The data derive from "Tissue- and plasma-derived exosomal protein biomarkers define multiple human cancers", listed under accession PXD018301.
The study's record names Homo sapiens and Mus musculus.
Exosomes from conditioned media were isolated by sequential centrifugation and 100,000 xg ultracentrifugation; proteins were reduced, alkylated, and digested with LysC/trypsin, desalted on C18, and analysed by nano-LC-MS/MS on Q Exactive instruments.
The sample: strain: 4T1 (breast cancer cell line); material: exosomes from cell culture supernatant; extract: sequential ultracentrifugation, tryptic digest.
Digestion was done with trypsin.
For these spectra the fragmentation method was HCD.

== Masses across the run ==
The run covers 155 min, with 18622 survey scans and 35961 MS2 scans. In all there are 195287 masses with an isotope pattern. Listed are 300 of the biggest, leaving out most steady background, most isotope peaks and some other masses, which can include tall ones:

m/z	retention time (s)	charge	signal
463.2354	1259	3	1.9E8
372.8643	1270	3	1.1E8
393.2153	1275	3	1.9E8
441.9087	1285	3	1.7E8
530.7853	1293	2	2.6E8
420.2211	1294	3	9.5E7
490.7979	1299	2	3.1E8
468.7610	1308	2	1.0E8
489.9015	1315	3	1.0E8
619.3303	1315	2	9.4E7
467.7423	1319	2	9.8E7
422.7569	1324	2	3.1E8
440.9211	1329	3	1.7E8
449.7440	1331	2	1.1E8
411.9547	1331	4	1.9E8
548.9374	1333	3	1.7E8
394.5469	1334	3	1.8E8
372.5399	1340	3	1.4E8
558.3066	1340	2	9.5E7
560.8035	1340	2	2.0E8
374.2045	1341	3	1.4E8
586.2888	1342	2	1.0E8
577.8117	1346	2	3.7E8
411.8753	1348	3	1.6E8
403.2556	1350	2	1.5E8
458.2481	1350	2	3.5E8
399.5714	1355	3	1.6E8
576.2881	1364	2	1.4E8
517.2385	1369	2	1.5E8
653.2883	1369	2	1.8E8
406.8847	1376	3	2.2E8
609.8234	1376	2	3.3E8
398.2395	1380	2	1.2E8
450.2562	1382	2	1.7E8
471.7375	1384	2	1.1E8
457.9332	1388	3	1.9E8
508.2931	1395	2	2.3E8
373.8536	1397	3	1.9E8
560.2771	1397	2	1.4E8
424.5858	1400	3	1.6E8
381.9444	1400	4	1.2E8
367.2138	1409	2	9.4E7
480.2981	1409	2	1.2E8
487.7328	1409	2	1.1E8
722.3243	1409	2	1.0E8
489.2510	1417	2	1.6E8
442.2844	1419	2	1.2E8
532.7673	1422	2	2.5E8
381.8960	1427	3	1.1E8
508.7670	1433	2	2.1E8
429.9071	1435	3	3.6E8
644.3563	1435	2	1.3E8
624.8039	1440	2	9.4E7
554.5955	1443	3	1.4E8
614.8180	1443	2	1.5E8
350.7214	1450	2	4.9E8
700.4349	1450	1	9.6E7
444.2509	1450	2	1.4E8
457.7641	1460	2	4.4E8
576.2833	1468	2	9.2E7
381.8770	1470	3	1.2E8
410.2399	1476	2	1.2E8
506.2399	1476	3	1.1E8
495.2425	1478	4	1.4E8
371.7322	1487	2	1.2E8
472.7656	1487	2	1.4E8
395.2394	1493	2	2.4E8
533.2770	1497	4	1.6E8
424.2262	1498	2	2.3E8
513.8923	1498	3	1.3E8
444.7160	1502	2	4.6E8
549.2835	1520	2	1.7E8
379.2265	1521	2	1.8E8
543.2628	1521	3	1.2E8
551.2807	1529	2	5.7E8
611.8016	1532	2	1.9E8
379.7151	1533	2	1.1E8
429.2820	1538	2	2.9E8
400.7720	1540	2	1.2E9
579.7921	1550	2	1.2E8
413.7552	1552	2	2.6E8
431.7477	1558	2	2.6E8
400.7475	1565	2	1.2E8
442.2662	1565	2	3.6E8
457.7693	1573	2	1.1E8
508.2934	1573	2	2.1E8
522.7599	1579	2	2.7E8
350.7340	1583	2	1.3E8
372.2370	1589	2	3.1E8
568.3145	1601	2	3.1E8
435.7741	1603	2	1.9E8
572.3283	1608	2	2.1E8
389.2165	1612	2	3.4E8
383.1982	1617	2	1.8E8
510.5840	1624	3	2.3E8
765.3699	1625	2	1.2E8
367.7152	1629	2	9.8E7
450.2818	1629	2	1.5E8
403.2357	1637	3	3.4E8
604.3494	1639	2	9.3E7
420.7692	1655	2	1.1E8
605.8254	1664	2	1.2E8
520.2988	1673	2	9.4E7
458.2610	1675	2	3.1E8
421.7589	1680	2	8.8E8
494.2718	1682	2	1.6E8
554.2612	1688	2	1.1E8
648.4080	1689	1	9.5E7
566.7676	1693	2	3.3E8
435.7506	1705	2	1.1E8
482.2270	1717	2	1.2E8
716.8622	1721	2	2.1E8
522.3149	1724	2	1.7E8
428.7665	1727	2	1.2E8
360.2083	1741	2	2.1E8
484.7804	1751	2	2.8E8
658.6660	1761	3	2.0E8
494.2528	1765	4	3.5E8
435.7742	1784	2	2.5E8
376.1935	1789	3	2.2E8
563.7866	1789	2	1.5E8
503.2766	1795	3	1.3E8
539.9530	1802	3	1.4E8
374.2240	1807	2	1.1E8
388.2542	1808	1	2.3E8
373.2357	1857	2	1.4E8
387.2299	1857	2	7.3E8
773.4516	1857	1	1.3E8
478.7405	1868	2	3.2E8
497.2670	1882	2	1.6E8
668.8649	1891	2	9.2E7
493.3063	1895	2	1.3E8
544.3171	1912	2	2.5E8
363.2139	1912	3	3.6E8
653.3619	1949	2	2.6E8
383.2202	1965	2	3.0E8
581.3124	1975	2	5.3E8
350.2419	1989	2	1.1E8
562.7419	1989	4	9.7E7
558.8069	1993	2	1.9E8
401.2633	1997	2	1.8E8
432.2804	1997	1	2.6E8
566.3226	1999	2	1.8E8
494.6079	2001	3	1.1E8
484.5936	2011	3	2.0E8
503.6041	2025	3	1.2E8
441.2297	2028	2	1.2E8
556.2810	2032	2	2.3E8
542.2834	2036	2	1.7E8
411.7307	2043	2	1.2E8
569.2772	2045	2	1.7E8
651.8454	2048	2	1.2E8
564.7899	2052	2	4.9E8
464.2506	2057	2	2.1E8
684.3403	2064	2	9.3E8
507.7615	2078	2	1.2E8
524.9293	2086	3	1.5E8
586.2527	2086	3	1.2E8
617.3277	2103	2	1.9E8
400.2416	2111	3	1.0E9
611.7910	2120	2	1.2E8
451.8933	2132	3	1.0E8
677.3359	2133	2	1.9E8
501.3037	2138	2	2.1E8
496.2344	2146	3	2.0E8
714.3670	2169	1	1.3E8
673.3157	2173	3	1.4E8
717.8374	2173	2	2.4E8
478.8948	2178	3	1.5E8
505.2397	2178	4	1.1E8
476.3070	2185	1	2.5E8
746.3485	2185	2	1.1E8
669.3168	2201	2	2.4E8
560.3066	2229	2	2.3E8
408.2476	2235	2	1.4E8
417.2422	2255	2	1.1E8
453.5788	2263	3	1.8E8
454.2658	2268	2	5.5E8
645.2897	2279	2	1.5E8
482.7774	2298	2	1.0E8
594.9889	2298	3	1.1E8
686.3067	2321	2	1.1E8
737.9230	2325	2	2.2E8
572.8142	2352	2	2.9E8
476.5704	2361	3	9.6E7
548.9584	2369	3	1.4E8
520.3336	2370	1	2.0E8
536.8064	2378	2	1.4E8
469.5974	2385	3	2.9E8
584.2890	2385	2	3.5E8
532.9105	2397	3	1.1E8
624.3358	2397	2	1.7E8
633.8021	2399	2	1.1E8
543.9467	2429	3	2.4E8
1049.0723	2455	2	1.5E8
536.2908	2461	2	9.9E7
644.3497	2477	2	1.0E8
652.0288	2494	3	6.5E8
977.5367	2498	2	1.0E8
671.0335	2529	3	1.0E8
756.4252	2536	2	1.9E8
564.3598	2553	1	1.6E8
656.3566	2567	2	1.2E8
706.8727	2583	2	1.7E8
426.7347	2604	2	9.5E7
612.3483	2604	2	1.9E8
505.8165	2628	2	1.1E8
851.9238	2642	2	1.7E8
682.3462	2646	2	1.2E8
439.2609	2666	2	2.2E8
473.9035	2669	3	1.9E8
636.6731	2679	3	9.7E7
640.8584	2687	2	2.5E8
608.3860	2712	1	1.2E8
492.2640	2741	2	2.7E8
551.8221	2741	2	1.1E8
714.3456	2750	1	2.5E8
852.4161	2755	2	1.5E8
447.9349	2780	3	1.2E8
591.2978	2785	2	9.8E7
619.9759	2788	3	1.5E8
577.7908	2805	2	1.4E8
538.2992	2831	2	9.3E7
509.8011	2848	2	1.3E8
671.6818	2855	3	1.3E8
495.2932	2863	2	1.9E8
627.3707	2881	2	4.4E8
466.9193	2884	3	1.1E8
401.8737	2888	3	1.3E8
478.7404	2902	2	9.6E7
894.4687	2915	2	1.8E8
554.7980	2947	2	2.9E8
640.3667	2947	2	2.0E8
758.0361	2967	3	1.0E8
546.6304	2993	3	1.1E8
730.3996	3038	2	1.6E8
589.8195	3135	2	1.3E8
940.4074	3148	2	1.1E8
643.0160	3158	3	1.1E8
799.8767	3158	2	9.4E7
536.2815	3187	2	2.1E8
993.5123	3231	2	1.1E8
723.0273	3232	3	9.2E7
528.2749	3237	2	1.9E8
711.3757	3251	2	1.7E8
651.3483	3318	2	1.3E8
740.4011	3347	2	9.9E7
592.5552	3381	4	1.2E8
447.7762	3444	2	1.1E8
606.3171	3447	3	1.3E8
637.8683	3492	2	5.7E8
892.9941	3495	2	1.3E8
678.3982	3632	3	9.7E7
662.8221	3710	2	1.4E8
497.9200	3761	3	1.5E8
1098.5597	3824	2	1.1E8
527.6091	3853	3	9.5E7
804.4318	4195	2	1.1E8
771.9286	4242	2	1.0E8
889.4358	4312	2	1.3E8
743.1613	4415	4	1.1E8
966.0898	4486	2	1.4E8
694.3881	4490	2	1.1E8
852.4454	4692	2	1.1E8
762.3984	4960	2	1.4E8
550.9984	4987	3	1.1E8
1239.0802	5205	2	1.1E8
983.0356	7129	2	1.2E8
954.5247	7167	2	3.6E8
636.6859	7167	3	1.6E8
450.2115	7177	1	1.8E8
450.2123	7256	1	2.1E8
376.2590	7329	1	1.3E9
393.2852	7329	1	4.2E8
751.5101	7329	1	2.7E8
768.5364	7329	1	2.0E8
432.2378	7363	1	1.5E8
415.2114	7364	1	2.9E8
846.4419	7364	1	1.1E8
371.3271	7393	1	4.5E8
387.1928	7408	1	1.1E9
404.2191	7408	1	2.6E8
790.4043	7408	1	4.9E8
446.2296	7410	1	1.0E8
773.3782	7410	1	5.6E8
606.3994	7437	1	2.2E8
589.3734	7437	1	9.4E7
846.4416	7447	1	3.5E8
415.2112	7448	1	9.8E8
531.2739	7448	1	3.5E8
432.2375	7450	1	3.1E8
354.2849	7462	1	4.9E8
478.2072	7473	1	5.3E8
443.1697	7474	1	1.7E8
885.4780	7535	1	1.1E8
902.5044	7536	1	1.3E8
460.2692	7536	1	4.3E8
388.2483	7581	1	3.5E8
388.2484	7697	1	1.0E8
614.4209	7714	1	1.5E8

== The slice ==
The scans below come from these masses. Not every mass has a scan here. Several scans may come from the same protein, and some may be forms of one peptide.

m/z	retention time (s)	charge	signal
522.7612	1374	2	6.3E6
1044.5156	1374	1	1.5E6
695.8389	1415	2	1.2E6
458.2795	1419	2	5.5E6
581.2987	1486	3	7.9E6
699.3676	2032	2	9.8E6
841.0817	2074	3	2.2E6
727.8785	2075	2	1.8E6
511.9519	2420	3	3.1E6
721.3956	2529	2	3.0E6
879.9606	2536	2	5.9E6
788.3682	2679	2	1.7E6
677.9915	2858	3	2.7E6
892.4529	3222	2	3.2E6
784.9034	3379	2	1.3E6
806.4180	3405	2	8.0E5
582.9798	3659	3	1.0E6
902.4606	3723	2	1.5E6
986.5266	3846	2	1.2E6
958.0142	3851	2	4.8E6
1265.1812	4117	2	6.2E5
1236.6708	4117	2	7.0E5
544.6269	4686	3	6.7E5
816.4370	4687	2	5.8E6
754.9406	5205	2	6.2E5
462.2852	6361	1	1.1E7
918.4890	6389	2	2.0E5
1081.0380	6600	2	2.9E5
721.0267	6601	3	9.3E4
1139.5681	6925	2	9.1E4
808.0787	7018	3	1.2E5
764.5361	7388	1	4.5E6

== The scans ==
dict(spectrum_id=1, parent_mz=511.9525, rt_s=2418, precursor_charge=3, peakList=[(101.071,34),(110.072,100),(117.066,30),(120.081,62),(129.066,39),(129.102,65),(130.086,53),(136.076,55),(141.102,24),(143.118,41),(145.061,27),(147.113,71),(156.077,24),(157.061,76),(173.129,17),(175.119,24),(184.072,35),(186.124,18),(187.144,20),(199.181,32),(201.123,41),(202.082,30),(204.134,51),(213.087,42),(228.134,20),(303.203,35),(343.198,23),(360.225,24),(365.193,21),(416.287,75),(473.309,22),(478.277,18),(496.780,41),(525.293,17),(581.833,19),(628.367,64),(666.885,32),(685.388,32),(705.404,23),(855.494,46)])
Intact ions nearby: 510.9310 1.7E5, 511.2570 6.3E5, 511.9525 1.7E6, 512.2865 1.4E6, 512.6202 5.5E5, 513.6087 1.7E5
Matches: {"[Carbamidomethyl]-GSGLGLHGAVPDIGVK": "45%", "GSGLGLH[Carbamidomethyl]GAVPDIGVK": "25%", "something else": "30%"}
Protein: AHNAK nucleoprotein (Ahnak, E9Q616), if the peptide is right
Assigned peaks for the first candidate: 110.07 = imm H, 416.29 = y4, 147.11 = y1, 129.10 = y1-18, 628.37 = y6, 130.09 = y1-17, 855.49 = y9, 496.78 = y10(2+), 303.20 = y3, 184.07 = b2-18, 666.89 = y14(2+), 202.08 = b2, 365.19 = internal-GLHG, 228.13 = internal-GLG, 581.83 = y12(2+)

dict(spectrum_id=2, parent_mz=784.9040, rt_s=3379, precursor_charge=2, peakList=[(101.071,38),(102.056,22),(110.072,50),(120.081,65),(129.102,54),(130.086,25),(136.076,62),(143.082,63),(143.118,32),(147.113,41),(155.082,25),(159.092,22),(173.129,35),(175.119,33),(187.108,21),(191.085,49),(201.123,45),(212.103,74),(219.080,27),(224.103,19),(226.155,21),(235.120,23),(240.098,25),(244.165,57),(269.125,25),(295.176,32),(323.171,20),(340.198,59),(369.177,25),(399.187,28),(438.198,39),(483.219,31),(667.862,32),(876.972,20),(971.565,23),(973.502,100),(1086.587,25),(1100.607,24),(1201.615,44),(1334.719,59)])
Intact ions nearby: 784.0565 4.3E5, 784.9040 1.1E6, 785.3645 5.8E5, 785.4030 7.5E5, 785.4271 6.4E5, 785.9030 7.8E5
Matches: {"[Carbamidomethyl]-GPGVDLPSVDLSMPK": "60%", "something else": "40%"}
Protein: AHNAK nucleoprotein (Ahnak, E9Q616), if the peptide is right
Assigned peaks: 973.50 = y9, 212.10 = b2, 244.17 = y2, 129.10 = y1-18, 1201.62 = y11, 147.11 = y1, 483.22 = b5, 399.19 = internal-PSVD, 369.18 = internal-PGVD, 269.13 = b3, 1086.59 = y10, 130.09 = y1-17, 226.16 = y2-18

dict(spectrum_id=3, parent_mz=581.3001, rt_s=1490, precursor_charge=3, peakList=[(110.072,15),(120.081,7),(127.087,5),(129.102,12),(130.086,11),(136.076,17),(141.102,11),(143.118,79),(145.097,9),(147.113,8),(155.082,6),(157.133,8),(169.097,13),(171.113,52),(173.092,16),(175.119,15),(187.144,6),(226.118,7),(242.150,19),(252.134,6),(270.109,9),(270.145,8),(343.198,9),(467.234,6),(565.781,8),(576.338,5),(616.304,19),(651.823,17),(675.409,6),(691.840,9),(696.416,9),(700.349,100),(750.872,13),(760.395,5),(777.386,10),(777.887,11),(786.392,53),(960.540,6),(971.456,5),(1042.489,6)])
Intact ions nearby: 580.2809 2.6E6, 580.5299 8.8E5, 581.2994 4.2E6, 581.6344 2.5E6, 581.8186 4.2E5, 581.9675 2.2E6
Matches: no confident match

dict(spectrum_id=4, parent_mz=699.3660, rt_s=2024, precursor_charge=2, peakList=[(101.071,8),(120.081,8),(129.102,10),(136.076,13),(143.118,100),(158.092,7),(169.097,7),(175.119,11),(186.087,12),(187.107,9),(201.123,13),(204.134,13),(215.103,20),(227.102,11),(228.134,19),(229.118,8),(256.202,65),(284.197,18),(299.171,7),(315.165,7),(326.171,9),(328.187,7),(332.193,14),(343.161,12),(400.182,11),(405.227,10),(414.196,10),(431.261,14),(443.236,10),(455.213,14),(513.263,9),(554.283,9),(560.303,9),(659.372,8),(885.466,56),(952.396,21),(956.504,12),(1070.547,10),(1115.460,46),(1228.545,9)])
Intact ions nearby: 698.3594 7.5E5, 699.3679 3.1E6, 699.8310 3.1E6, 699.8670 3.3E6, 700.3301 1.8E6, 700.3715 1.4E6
Matches: {"VDINAPEVEVQGK": "99%"}
Protein: AHNAK nucleoprotein (Ahnak, E9Q616)
Assigned peaks: 885.47 = y8, 215.10 = b2, 332.19 = y3, 431.26 = y4, 455.21 = internal-PEVE, 204.13 = y2, 343.16 = internal-DIN, 956.50 = y9, 1070.55 = y10, 129.10 = y1-18, 443.24 = y8(2+), 414.20 = internal-DINA, 560.30 = y5, 326.17 = internal-PEV, 554.28 = internal-PEVEV, 187.11 = a2, 513.26 = b5, 659.37 = y6, 101.07 = imm Q, 315.17 = y3-17, 328.19 = b3, 299.17 = internal-INA

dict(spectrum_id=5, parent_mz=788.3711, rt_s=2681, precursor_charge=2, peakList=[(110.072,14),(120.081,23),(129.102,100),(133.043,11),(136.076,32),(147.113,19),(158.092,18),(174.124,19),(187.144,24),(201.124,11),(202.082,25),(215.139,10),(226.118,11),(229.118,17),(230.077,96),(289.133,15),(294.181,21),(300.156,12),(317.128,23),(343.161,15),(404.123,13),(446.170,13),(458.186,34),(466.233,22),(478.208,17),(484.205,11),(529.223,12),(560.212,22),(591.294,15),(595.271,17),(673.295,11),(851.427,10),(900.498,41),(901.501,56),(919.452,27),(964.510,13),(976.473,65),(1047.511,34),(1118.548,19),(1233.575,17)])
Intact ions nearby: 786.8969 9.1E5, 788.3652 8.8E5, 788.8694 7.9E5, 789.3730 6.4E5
Matches: {"[Carbamidomethyl]-GDLDAAGPNLEGDFK": "65%", "GD[Carbamidomethyl]LDAAGPNLEGDFK": "10%", "something else": "25%"}
Protein: AHNAK nucleoprotein (Ahnak, E9Q616), if the peptide is right
Assigned peaks for the first candidate: 129.10 = y1-18, 230.08 = b2, 976.47 = y9, 1047.51 = y10, 458.19 = b4, 919.45 = y8, 202.08 = a2, 120.08 = imm F, 466.23 = y4, 294.18 = y2, 147.11 = y1, 1118.55 = y11, 1233.58 = y12, 229.12 = internal-DL, 595.27 = y5, 343.16 = b3, 529.22 = b5, 300.16 = internal-LDA, 201.12 = internal-DL-28, 226.12 = internal-AGP

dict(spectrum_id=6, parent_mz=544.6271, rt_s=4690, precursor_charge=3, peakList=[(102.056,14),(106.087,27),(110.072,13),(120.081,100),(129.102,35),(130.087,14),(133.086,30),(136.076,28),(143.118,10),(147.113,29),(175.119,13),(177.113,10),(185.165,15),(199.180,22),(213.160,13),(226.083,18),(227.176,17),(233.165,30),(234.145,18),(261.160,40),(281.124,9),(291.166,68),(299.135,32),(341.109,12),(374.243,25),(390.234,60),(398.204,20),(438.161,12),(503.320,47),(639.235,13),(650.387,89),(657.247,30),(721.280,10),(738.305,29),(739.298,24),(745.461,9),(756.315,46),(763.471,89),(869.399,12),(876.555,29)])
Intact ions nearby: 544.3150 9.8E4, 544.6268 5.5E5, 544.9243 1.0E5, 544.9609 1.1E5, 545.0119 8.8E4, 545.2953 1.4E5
Matches: {"ENDPSNVLLFLVGSK": "99%"}
Protein: Ras-related protein Rab-34 (Rab34, Q64008)
Assigned peaks: 120.08 = imm F, 650.39 = y6, 763.47 = y7, 291.17 = y3, 390.23 = y4, 503.32 = y5, 756.32 = b7, 261.16 = internal-LF, 129.10 = y1-18, 299.14 = internal-PSN, 657.25 = b6, 233.17 = internal-LF-28, 876.56 = y8, 738.31 = b7-18, 147.11 = y1, 374.24 = internal-LLF, 199.18 = internal-LL-28, 398.20 = internal-PSNV, 226.08 = b2-18, 234.15 = y2, 227.18 = internal-LL, 185.17 = internal-VL-28, 102.06 = a1, 130.09 = y1-17, 639.24 = b6-18, 213.16 = internal-VL, 341.11 = b3-18, 869.40 = b8, 438.16 = b4-18, 745.46 = y7-18, 281.12 = internal-PSN-18

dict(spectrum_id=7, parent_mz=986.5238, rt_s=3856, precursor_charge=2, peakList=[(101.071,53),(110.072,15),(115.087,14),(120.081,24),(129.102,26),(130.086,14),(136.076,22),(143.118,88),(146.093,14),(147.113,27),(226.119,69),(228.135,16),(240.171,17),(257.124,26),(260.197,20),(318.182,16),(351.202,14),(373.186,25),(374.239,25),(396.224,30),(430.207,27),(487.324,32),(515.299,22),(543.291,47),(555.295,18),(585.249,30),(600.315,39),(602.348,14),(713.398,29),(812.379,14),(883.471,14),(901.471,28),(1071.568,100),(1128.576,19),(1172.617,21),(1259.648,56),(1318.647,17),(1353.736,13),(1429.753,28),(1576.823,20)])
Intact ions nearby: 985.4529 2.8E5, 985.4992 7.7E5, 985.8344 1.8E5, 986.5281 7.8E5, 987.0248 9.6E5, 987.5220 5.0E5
Matches: {"[Carbamidomethyl]-LPQFGISTPGSDLDINIK": "75%", "something else": "25%"}
Protein: AHNAK nucleoprotein (Ahnak, E9Q616), if the peptide is right
Assigned peaks: 1071.57 = y10, 143.12 = a1, 226.12 = internal-PQ, 1259.65 = y12, 101.07 = imm Q, 543.29 = b4, 600.32 = b5, 487.32 = y4, 396.22 = b3, 585.25 = internal-PGSDLD, 713.40 = b6, 1429.75 = y14, 901.47 = b8, 147.11 = y1, 430.21 = internal-PQFG, 129.10 = y1-18, 373.19 = internal-PQF, 374.24 = y3, 120.08 = imm F, 515.30 = a4, 1172.62 = y11, 1576.82 = y15, 260.20 = y2, 240.17 = a2, 318.18 = internal-FGI, 228.14 = internal-IN, 602.35 = y5, 883.47 = b8-18, 130.09 = y1-17

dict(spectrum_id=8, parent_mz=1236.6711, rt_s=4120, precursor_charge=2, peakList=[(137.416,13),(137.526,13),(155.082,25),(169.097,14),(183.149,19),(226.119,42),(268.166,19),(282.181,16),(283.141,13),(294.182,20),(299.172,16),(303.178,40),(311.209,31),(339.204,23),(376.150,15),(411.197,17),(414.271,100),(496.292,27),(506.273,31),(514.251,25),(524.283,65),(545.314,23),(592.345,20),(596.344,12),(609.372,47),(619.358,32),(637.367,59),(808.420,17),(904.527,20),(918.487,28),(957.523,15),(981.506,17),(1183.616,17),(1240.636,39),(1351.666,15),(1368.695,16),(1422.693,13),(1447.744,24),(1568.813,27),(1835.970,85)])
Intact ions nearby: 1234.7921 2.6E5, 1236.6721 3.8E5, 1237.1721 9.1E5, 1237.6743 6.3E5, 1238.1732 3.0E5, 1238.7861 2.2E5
Matches: {"GPAIGGALPGISIQGPEGNLQMPGIK": "90%"}
Protein: AHNAK nucleoprotein (Ahnak, E9Q616)
Assigned peaks: 414.27 = y4, 1835.97 = y18, 524.28 = b7, 637.37 = b8, 609.37 = a8, 226.12 = b3, 1240.64 = y12, 619.36 = b8-18, 506.27 = b7-18, 311.21 = a4, 918.49 = y18(2+), 1568.81 = y15, 155.08 = b2, 339.20 = b4, 545.31 = y5, 904.53 = b11, 268.17 = internal-LPG, 1183.62 = y11, 299.17 = internal-IQG, 282.18 = internal-PAI, 1368.70 = y13, 957.52 = y9, 1351.67 = y13-17, 169.10 = internal-PA, 283.14 = internal-QGP, 596.34 = internal-PGISIQ

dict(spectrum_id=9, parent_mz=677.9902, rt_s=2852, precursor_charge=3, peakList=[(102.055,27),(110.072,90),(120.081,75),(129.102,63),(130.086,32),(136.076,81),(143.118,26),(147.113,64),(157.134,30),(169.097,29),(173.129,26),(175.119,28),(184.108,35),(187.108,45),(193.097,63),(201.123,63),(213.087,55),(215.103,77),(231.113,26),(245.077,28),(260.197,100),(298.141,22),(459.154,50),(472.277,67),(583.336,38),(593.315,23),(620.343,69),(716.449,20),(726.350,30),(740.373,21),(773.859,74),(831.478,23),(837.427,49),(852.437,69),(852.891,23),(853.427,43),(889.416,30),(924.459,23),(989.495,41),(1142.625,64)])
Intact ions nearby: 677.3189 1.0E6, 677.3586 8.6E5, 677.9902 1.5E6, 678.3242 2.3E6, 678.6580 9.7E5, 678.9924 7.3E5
Matches: {"VDISAPDMDVHGPDWHLK": "90%"}
Protein: AHNAK nucleoprotein (Ahnak, E9Q616)
Assigned peaks: 260.20 = y2, 110.07 = imm H, 215.10 = b2, 773.86 = y13(2+), 852.44 = y7, 147.11 = y1, 129.10 = y1-18, 459.15 = internal-PDMD, 187.11 = a2, 989.50 = y8, 583.34 = y4, 130.09 = y1-17, 852.89 = y15(2+)

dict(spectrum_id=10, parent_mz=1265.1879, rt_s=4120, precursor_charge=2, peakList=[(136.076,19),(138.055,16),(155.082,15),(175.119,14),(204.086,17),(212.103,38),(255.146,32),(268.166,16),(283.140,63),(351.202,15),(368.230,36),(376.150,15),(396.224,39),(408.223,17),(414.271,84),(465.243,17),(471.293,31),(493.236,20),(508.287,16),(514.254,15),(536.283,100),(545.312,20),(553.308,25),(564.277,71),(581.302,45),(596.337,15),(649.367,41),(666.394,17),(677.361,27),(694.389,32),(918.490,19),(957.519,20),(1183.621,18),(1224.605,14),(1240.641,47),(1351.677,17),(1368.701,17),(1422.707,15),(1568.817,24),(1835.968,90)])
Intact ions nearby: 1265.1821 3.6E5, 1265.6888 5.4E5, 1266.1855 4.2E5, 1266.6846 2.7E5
Matches: {"[Carbamidomethyl]-GPAIGGALPGISIQGPEGNLQMPGIK": "25%", "something else": "75%"}
Protein: AHNAK nucleoprotein (Ahnak, E9Q616), if the peptide is right
Assigned peaks: 1835.97 = y18, 414.27 = y4, 283.14 = b3, 1240.64 = y12, 581.30 = b7, 396.22 = b4, 212.10 = b2, 368.23 = a4, 255.15 = a3, 694.39 = b8, 553.31 = a7, 1568.82 = y15, 545.31 = y5, 957.52 = y9, 918.49 = y18(2+), 1183.62 = y11, 1368.70 = y13, 666.39 = a8, 1351.68 = y13-17, 268.17 = internal-LPG, 596.34 = internal-PGISIQ, 155.08 = internal-PG

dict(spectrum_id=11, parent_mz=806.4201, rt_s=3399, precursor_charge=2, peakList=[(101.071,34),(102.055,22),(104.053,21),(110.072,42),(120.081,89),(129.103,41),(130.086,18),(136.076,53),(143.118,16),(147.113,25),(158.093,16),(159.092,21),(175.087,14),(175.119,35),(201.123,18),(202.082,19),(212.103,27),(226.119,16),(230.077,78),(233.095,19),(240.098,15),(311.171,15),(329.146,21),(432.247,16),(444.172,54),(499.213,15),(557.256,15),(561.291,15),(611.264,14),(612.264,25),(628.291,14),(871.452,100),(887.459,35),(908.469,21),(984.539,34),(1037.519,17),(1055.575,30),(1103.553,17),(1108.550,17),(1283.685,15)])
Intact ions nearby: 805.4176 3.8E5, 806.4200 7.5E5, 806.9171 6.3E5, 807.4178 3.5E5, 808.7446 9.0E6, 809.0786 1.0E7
Matches: {"[Carbamidomethyl]-GDVDLALPNVEGDLK": "35%", "GD[Carbamidomethyl]VDLALPNVEGDLK": "5%", "something else": "60%"}
Protein: AHNAK nucleoprotein (Ahnak, E9Q616), if the peptide is right
Assigned peaks for the first candidate: 871.45 = y8, 230.08 = b2, 444.17 = b4, 129.10 = y1-18, 984.54 = y9, 1055.58 = y10, 212.10 = internal-PN, 147.11 = y1, 612.26 = internal-PNVEGD, 102.06 = imm E, 329.15 = b3, 202.08 = a2, 130.09 = y1-17, 432.25 = y4, 561.29 = y5, 557.26 = b5, 1283.69 = y12, 311.17 = internal-PNV, 628.29 = b6

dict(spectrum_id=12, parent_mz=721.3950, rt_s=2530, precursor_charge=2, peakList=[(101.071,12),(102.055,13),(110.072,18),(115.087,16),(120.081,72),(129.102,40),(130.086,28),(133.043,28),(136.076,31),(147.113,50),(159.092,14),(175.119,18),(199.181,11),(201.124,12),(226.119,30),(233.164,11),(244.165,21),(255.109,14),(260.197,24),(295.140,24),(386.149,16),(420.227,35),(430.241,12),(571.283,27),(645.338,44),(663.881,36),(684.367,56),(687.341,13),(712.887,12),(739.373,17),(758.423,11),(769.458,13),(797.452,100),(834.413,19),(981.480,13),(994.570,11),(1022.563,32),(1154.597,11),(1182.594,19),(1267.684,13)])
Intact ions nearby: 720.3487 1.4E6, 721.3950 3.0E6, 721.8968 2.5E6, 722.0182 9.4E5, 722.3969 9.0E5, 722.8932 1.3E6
Matches: {"DRVLAELPQC[Carbamidomethyl]LK": "99%"}
Protein: Ras-related protein Rab-34 (Rab34, Q64008)
Assigned peaks: 797.45 = b7, 684.37 = b6, 147.11 = y1, 645.34 = y5, 129.10 = y1-18, 663.88 = y11(2+), 420.23 = y3, 1022.56 = b9, 226.12 = internal-PQ, 130.09 = y1-17, 133.04 = imm C(cam), 260.20 = y2, 1182.59 = b10, 386.15 = internal-PQC[Carbamidomethyl], 255.11 = b2-17, 769.46 = a7, 102.06 = imm E, 712.89 = parent-17(2+), 101.07 = imm Q, 994.57 = a9, 1154.60 = a10, 758.42 = y6

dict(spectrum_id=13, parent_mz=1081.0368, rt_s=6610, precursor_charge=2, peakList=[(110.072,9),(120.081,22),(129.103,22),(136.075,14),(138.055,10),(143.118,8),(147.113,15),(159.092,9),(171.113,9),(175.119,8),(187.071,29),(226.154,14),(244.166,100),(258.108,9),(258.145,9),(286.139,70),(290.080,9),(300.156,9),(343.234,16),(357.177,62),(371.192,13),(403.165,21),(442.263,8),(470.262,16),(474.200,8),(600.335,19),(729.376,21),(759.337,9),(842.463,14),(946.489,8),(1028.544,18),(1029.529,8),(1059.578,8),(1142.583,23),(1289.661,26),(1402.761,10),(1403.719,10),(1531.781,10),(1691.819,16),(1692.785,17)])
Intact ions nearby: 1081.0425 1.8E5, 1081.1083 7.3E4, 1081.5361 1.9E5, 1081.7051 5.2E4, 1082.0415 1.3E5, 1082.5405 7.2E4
Matches: {"DAVALC[Carbamidomethyl]ELFNWLEQEVPK": "99%"}
Protein: Xaa-Pro aminopeptidase 1 (Xpnpep1, Q6P1B1)
Assigned peaks: 244.17 = y2, 286.14 = b3, 357.18 = b4, 187.07 = b2, 1289.66 = y10, 1142.58 = y9, 120.08 = imm F, 129.10 = y1-18, 729.38 = y6, 403.17 = internal-LC[Carbamidomethyl]E, 600.34 = y5, 1028.54 = y8, 343.23 = y3, 470.26 = b5, 1691.82 = y13, 147.11 = y1, 842.46 = y7, 226.15 = y2-18, 371.19 = internal-LEQ, 1531.78 = y12, 290.08 = internal-C[Carbamidomethyl]E, 258.11 = internal-EQ, 171.11 = internal-AV, 759.34 = b7, 159.09 = imm W, 258.15 = a3, 474.20 = internal-ALC[Carbamidomethyl]E, 143.12 = internal-AV-28, 442.26 = a5

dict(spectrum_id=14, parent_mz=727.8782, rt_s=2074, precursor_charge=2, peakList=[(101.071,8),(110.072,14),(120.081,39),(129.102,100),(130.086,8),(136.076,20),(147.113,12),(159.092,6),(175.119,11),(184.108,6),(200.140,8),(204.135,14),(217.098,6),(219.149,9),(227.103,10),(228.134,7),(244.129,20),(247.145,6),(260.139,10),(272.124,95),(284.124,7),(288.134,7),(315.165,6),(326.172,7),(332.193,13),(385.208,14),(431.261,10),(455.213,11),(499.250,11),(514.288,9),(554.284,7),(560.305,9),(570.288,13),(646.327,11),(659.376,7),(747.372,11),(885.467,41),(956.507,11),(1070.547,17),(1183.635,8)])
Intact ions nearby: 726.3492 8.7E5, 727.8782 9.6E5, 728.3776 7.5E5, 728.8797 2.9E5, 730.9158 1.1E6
Relative to scan 4, this peptide measures about 57.02 Da heavier. Recurring here: that scan's y2, y3, y4, y5, y6, y8, y9 and y10. Shifted by that mass: that scan's b2 to 272.12, b3 to 385.21, b5 to 570.29.
Matches: {"[Carbamidomethyl]-VDINAPEVEVQGK": "65%", "VD[Carbamidomethyl]INAPEVEVQGK": "10%", "something else": "25%"}
Protein: AHNAK nucleoprotein (Ahnak, E9Q616), if the peptide is right
Assigned peaks for the first candidate: 129.10 = a1, 272.12 = b2, 885.47 = y8, 244.13 = a2, 1070.55 = y10, 204.14 = y2, 385.21 = b3, 570.29 = b5, 332.19 = y3, 147.11 = y1, 499.25 = b4, 455.21 = internal-PEVE, 956.51 = y9, 227.10 = internal-PE, 431.26 = y4, 560.31 = y5, 130.09 = y1-17, 200.14 = internal-IN-28, 1183.64 = y11, 101.07 = imm Q, 659.38 = y6, 228.13 = internal-IN, 326.17 = internal-PEV, 554.28 = internal-PEVEV, 315.17 = y3-17

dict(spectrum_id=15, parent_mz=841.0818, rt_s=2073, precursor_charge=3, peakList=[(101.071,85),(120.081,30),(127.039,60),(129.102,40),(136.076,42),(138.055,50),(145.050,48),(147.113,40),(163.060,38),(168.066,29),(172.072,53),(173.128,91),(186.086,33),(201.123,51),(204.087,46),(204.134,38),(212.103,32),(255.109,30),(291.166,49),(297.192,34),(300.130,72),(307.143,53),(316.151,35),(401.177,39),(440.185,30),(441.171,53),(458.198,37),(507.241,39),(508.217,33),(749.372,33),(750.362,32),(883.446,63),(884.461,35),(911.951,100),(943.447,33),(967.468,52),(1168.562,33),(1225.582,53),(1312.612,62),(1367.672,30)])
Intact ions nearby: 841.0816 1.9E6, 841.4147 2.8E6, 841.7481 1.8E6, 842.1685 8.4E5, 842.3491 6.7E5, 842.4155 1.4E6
Matches: {"[Carbamidomethyl]-GGQTGLQGPGLSVSGPQGHLESESGK": "75%", "something else": "25%"}
Protein: AHNAK nucleoprotein (Ahnak, E9Q616), if the peptide is right
Assigned peaks: 911.95 = y19(2+), 173.13 = internal-LS-28, 101.07 = imm Q, 300.13 = b3, 883.45 = y18(2+), 1312.61 = y13, 1225.58 = y12, 441.17 = b5-17, 172.07 = b2, 967.47 = y20-17(2+), 201.12 = internal-LS, 291.17 = y3, 129.10 = y1-18, 147.11 = y1, 401.18 = b4, 507.24 = y5, 204.13 = y2, 458.20 = b5, 943.45 = y9, 1168.56 = y11, 186.09 = internal-GQ, 749.37 = y7, 212.10 = internal-GPG, 440.19 = b5-18

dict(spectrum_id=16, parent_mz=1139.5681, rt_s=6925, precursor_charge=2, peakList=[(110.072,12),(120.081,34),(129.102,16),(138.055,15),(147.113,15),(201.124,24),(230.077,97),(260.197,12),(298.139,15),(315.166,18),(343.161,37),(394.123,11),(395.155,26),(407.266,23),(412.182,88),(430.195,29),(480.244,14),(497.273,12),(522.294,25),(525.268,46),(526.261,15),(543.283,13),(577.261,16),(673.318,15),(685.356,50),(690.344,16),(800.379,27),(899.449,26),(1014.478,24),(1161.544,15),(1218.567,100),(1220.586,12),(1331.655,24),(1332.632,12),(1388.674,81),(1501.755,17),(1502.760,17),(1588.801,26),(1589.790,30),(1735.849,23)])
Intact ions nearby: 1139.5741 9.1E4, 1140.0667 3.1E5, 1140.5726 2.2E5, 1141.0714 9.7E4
Matches: {"DNISLFSLGIGFDVDYDFLK": "99%"}
Protein: Inter-alpha-trypsin inhibitor heavy chain H2 (Itih2, Q61703)
Assigned peaks: 1218.57 = y10, 230.08 = b2, 412.18 = b4-18, 1388.67 = y12, 685.36 = y5, 525.27 = b5-18, 343.16 = b3, 120.08 = imm F, 430.20 = b4, 800.38 = y6, 899.45 = y7, 1588.80 = y14, 522.29 = y4, 1014.48 = y8, 201.12 = internal-IS, 1331.66 = y11, 407.27 = y3, 1735.85 = y15, 315.17 = a3, 1502.76 = y13+i, 1501.76 = y13, 129.10 = y1-18, 690.34 = b6, 673.32 = b6-17, 1161.54 = y9, 147.11 = y1, 543.28 = b5, 260.20 = y2, 394.12 = internal-DYD

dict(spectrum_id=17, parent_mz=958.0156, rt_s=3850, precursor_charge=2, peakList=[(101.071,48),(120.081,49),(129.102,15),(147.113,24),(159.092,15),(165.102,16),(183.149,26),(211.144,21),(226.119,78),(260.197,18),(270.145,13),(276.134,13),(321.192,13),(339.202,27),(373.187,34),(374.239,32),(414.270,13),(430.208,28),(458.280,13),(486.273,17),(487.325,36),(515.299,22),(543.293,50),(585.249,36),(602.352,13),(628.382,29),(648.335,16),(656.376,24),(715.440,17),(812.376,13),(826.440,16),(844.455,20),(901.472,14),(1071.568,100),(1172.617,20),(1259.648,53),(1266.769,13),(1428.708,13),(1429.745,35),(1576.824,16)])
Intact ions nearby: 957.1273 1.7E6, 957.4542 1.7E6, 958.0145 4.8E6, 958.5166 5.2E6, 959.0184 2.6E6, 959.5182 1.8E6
Matches: {"LPQFGISTPGSDLDINIK": "99%"}
Protein: AHNAK nucleoprotein (Ahnak, E9Q616)
Assigned peaks: 1071.57 = y10, 226.12 = internal-PQ, 1259.65 = y12, 543.29 = b5, 120.08 = imm F, 101.07 = imm Q, 585.25 = internal-PGSDLD, 487.33 = y4, 1429.75 = y14, 373.19 = internal-PQF, 374.24 = y3, 628.38 = a6, 430.21 = internal-PQFG, 339.20 = b3, 183.15 = a2, 656.38 = b6, 147.11 = y1, 515.30 = a5, 211.14 = b2, 844.46 = b8, 1172.62 = y11, 260.20 = y2, 715.44 = y6, 486.27 = b4, 1576.82 = y15, 826.44 = b8-18, 129.10 = y1-18, 901.47 = y17(2+), 276.13 = internal-QF, 1428.71 = b14, 602.35 = y5, 321.19 = b3-18

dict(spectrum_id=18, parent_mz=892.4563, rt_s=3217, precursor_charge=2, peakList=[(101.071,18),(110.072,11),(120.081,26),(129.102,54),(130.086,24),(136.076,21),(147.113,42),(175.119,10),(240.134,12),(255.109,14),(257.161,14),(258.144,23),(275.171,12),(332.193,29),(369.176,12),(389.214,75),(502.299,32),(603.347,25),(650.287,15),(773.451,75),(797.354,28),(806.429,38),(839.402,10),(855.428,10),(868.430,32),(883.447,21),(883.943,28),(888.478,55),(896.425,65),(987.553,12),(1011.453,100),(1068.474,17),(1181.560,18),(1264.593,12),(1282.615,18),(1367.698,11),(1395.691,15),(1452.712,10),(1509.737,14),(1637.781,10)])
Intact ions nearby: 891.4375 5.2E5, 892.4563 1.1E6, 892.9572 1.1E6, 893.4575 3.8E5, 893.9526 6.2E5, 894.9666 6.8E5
Matches: not identified

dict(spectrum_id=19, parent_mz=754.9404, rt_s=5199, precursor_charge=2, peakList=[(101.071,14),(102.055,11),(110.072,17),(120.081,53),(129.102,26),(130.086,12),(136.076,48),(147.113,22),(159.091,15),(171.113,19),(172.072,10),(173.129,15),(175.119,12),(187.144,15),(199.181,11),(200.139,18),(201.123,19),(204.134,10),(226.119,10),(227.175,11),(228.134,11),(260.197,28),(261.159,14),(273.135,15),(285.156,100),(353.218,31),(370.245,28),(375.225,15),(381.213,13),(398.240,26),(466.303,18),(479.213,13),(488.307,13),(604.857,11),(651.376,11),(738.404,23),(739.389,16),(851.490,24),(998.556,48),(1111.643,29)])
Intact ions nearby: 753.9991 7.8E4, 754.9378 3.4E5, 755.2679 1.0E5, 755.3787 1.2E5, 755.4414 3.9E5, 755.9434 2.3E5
Matches: {"IGNLLFLSYLDIK": "99%"}
Protein: Volume-regulated anion channel subunit LRRC8C (Lrrc8c, Q8R502)
Assigned peaks: 285.16 = b3, 120.08 = imm F, 998.56 = y8, 136.08 = imm Y, 1111.64 = y9, 260.20 = y2, 370.25 = a4, 398.24 = b4, 129.10 = y1-18, 851.49 = y7, 738.40 = y6, 147.11 = y1, 201.12 = internal-LS, 171.11 = b2, 200.14 = internal-NL-28, 173.13 = internal-LS-28, 375.23 = y3, 261.16 = internal-LF, 479.21 = internal-SYLD, 381.21 = b4-17, 488.31 = y4, 130.09 = y1-17, 228.13 = internal-NL, 199.18 = internal-LL-28, 651.38 = y5, 227.18 = internal-LL, 172.07 = internal-GN

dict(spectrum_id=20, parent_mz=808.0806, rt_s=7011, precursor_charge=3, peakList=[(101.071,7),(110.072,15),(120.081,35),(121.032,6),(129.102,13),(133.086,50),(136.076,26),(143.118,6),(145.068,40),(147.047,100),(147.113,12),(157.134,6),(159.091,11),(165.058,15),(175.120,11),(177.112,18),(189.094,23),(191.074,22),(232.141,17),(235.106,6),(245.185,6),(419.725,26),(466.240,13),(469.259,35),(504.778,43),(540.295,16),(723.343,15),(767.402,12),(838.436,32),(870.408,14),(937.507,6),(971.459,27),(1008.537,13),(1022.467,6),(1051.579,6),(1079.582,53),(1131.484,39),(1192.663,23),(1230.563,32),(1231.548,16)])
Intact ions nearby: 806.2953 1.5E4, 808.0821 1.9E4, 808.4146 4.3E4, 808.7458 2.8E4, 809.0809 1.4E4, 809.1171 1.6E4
Matches: {"[Acetyl]-TRPLEQAVAAIVC[Carbamidomethyl]TFQEYAGR": "99%"}
Protein: Protein S100-A3 (S100a3, P62818)
Assigned peaks: 1079.58 = b10, 504.78 = b9(2+), 1131.48 = y9, 469.26 = b8(2+), 120.08 = imm F, 838.44 = b7, 1230.56 = y10, 971.46 = y8, 136.08 = imm Y, 419.73 = b7(2+), 1192.66 = b11, 232.14 = y2, 540.30 = b10(2+), 723.34 = y6, 870.41 = y7, 1008.54 = b9, 466.24 = y4, 767.40 = b6, 175.12 = y1, 101.07 = imm Q, 235.11 = internal-YA, 937.51 = b8

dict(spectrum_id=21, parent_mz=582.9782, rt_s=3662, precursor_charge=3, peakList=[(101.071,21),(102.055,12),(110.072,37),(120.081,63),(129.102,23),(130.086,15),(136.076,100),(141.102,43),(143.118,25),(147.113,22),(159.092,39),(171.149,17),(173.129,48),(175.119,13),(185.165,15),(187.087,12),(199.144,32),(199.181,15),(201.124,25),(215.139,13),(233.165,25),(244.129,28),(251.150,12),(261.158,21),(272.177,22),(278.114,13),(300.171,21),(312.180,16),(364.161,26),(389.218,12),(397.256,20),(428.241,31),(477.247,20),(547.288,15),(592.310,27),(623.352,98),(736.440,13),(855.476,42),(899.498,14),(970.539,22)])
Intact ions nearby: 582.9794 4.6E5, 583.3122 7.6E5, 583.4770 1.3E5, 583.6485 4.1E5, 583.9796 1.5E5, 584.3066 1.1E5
Matches: {"LWYNSIAYIPEHIK": "99%"}
Protein: Volume-regulated anion channel subunit LRRC8C (Lrrc8c, Q8R502)
Assigned peaks: 136.08 = imm Y, 623.35 = y5, 173.13 = internal-SI-28, 159.09 = imm W, 110.07 = imm H, 364.16 = internal-PEH, 201.12 = internal-SI, 129.10 = y1-18, 147.11 = y1, 970.54 = y8, 272.18 = a2, 300.17 = b2, 397.26 = y3, 477.25 = internal-IPEH, 312.18 = y5(2+), 130.09 = y1-17, 899.50 = y7, 736.44 = y6, 278.11 = internal-YN, 102.06 = imm E, 251.15 = internal-HI

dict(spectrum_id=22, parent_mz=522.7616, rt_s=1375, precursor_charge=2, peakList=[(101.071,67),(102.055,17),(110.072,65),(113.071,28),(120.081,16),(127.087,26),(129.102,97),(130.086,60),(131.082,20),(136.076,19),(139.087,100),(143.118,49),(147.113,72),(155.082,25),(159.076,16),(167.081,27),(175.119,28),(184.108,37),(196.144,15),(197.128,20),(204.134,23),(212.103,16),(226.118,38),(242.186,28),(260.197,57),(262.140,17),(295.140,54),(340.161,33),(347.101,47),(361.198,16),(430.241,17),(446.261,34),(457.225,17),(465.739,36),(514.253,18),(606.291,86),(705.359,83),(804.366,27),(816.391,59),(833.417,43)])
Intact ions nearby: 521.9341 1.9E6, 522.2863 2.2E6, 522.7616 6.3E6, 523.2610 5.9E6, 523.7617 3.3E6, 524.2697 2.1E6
Matches: {"[Carbamidomethyl]-GPQVC[Carbamidomethyl]GELK": "85%", "something else": "15%"}
Protein: AHNAK nucleoprotein (Ahnak, E9Q616)
Assigned peaks: 129.10 = y1-18, 606.29 = y5, 705.36 = y6, 147.11 = y1, 101.07 = imm Q, 130.09 = y1-17, 816.39 = y7-17, 260.20 = y2, 347.10 = internal-C[Carbamidomethyl]GE, 833.42 = y7, 226.12 = internal-PQ, 184.11 = a2, 465.74 = y8(2+), 446.26 = y4, 340.16 = b3, 242.19 = y2-18, 102.06 = imm E, 457.23 = y8-17(2+), 212.10 = b2

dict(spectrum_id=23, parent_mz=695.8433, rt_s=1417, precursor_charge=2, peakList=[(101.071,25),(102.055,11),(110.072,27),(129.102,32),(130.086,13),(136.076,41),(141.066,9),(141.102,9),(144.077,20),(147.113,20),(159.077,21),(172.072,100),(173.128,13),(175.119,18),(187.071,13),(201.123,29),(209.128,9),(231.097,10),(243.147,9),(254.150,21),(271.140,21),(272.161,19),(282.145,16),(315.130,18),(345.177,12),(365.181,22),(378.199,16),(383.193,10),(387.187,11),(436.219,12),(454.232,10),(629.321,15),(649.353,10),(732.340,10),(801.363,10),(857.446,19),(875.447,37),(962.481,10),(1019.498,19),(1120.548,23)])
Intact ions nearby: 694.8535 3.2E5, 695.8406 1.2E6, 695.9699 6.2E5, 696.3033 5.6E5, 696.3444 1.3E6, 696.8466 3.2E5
Matches: {"[Carbamidomethyl]-GGVTGSPEASISGSK": "70%", "something else": "30%"}
Protein: AHNAK nucleoprotein (Ahnak, E9Q616), if the peptide is right
Assigned peaks: 172.07 = b2, 875.45 = y9, 129.10 = y1-18, 201.12 = internal-VT, 1120.55 = y12, 159.08 = internal-TG, 271.14 = b3, 254.15 = internal-ASI-18, 147.11 = y1, 144.08 = a2, 272.16 = internal-ASI, 1019.50 = y11, 378.20 = y4, 173.13 = internal-VT-28, 130.09 = y1-17, 345.18 = internal-VTGS, 102.06 = imm E, 962.48 = y10, 649.35 = y7, 243.15 = a3, 141.07 = internal-TG-18

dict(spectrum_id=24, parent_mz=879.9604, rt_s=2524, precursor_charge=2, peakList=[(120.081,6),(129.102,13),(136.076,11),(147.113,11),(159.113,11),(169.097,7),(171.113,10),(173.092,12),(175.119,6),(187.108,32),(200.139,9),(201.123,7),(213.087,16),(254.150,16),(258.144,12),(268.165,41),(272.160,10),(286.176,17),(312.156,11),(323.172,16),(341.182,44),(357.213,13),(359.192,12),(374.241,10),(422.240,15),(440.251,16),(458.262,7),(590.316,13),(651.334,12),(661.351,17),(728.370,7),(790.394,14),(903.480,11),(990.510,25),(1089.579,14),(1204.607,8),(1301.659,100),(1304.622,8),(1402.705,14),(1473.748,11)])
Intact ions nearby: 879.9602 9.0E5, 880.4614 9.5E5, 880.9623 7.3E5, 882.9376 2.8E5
Matches: {"VSVATPDVSLEASEGAVK": "99%"}
Protein: AHNAK nucleoprotein (Ahnak, E9Q616)
Assigned peaks: 1301.66 = y13, 268.17 = b3-18, 187.11 = b2, 990.51 = y10, 661.35 = y7, 286.18 = b3, 440.25 = b5-18, 254.15 = internal-VAT-18, 213.09 = internal-PD, 1402.71 = y14, 790.39 = y8, 1089.58 = y11, 357.21 = b4, 590.32 = y6, 129.10 = y1-18, 258.14 = internal-SVA, 359.19 = internal-SVAT, 651.33 = y13(2+), 173.09 = internal-AT, 1473.75 = y15, 312.16 = internal-PDV, 147.11 = y1, 159.11 = a2, 903.48 = y9, 171.11 = internal-VA, 272.16 = internal-VAT, 374.24 = y4, 1204.61 = y12, 458.26 = b5, 169.10 = b2-18, 728.37 = y15-18(2+), 201.12 = internal-SL

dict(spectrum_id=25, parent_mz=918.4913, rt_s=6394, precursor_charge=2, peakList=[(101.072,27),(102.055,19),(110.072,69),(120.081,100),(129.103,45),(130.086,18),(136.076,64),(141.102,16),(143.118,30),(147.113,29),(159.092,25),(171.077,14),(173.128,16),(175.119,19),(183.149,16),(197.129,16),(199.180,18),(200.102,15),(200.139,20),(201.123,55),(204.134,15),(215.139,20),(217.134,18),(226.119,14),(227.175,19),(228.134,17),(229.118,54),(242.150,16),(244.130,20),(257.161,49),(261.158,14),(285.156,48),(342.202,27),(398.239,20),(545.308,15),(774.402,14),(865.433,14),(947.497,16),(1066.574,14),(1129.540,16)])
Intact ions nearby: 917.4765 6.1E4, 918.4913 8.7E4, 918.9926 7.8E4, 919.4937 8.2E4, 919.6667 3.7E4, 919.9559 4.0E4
Matches: {"[Carbamidomethyl]-NILFVIDVSGSMWGIK": "35%", "something else": "65%"}
Protein: Inter-alpha-trypsin inhibitor heavy chain H2 (Itih2, Q61703), if the peptide is right
Assigned peaks: 120.08 = imm F, 257.16 = a2, 285.16 = b2, 129.10 = y1-18, 147.11 = y1, 159.09 = imm W, 244.13 = internal-VSG, 398.24 = b3, 130.09 = y1-17, 545.31 = b4, 226.12 = internal-VSG-18

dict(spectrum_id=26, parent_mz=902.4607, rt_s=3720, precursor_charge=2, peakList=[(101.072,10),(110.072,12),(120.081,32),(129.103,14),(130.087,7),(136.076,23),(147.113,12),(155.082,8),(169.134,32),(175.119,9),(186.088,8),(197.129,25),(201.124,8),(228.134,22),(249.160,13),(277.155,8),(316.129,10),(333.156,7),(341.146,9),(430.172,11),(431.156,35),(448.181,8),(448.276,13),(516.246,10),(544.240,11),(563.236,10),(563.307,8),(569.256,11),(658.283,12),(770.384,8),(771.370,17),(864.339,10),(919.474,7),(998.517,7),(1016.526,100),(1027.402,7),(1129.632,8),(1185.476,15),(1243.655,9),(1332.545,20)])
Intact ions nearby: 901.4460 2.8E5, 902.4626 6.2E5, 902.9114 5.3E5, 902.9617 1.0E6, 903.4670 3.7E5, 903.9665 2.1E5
Matches: {"QGFDLNIPGGEIDTSLK": "99%"}
Protein: AHNAK nucleoprotein (Ahnak, E9Q616)
Assigned peaks: 1016.53 = y10, 431.16 = b4-17, 120.08 = imm F, 228.13 = internal-LN, 771.37 = b7-17, 129.10 = y1-18, 448.28 = y4, 147.11 = y1, 658.28 = b6-17, 569.26 = internal-PGGEID, 430.17 = b4-18, 544.24 = b5-17, 316.13 = b3-17, 101.07 = a1, 341.15 = internal-PGGE, 1243.66 = y12, 448.18 = b4, 155.08 = internal-PG, 563.31 = y5, 770.38 = b7-18, 186.09 = b2, 201.12 = internal-SL, 998.52 = y10-18, 333.16 = b3, 130.09 = y1-17, 919.47 = y9
Probably co-isolated: IYPVFGTYWDNC[Carbamidomethyl]NR, 2+, precursor 902.91. Ions: 175.12 = y1, 277.16 = b2, 563.24 = y4, 864.34 = y6, 1027.40 = y7, 1185.48 = y9, 1332.55 = y10

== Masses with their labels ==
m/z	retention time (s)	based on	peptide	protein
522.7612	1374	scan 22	[Carbamidomethyl]-GPQVC[Carbamidomethyl]GELK	Ahnak
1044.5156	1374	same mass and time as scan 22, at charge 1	[Carbamidomethyl]-GPQVC[Carbamidomethyl]GELK	Ahnak
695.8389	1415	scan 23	[Carbamidomethyl]-GGVTGSPEASISGSK (uncertain)	Ahnak, if the peptide is right
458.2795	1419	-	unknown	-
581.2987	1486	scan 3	unknown	-
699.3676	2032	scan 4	VDINAPEVEVQGK	Ahnak
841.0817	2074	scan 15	[Carbamidomethyl]-GGQTGLQGPGLSVSGPQGHLESESGK (uncertain)	Ahnak, if the peptide is right
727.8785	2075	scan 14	[Carbamidomethyl]-VDINAPEVEVQGK (uncertain)	Ahnak, if the peptide is right
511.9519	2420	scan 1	[Carbamidomethyl]-GSGLGLHGAVPDIGVK (only a guess)	Ahnak, if the peptide is right
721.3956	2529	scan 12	DRVLAELPQC[Carbamidomethyl]LK	Rab34
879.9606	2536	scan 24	VSVATPDVSLEASEGAVK	Ahnak
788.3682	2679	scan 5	[Carbamidomethyl]-GDLDAAGPNLEGDFK (uncertain)	Ahnak, if the peptide is right
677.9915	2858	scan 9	VDISAPDMDVHGPDWHLK	Ahnak
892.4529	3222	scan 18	unknown	-
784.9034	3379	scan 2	[Carbamidomethyl]-GPGVDLPSVDLSMPK (uncertain)	Ahnak, if the peptide is right
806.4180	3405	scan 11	[Carbamidomethyl]-GDVDLALPNVEGDLK (only a guess)	Ahnak, if the peptide is right
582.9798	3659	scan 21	LWYNSIAYIPEHIK	Lrrc8c
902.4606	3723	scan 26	QGFDLNIPGGEIDTSLK	Ahnak
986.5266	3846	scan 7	[Carbamidomethyl]-LPQFGISTPGSDLDINIK (uncertain)	Ahnak, if the peptide is right
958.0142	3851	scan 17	LPQFGISTPGSDLDINIK	Ahnak
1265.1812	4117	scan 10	[Carbamidomethyl]-GPAIGGALPGISIQGPEGNLQMPGIK (only a guess)	Ahnak, if the peptide is right
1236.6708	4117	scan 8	GPAIGGALPGISIQGPEGNLQMPGIK	Ahnak
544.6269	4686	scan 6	ENDPSNVLLFLVGSK	Rab34
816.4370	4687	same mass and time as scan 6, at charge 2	ENDPSNVLLFLVGSK	Rab34
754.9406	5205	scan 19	IGNLLFLSYLDIK	Lrrc8c
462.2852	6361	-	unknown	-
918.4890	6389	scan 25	[Carbamidomethyl]-NILFVIDVSGSMWGIK (only a guess)	Itih2, if the peptide is right
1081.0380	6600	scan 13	DAVALC[Carbamidomethyl]ELFNWLEQEVPK	Xpnpep1
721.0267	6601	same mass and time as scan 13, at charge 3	DAVALC[Carbamidomethyl]ELFNWLEQEVPK	Xpnpep1
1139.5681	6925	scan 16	DNISLFSLGIGFDVDYDFLK	Itih2
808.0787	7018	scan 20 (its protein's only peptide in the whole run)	[Acetyl]-TRPLEQAVAAIVC[Carbamidomethyl]TFQEYAGR	S100a3 (rests on one peptide)
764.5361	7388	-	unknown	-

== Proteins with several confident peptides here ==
- Scans 4, 8, 9, 17, 22, 24 and 26: 7 peptides of AHNAK nucleoprotein (Ahnak, E9Q616). These scans cover residues 3113-3125, 4076-4093, 4820-4836, 5165-5182, 5188-5214 and 5253-5278 of its 5656 residues. Scans 1, 2, 5, 7, 10, 11, 14, 15 and 23 may belong here too.
- Scans 6 and 12: 2 peptides of Ras-related protein Rab-34 (Rab34, Q64008). These scans cover residues 10-21 and 153-167 of its 259 residues.
- Scans 19 and 21: 2 peptides of Volume-regulated anion channel subunit LRRC8C (Lrrc8c, Q8R502). These scans cover residues 644-657 and 748-760 of its 803 residues.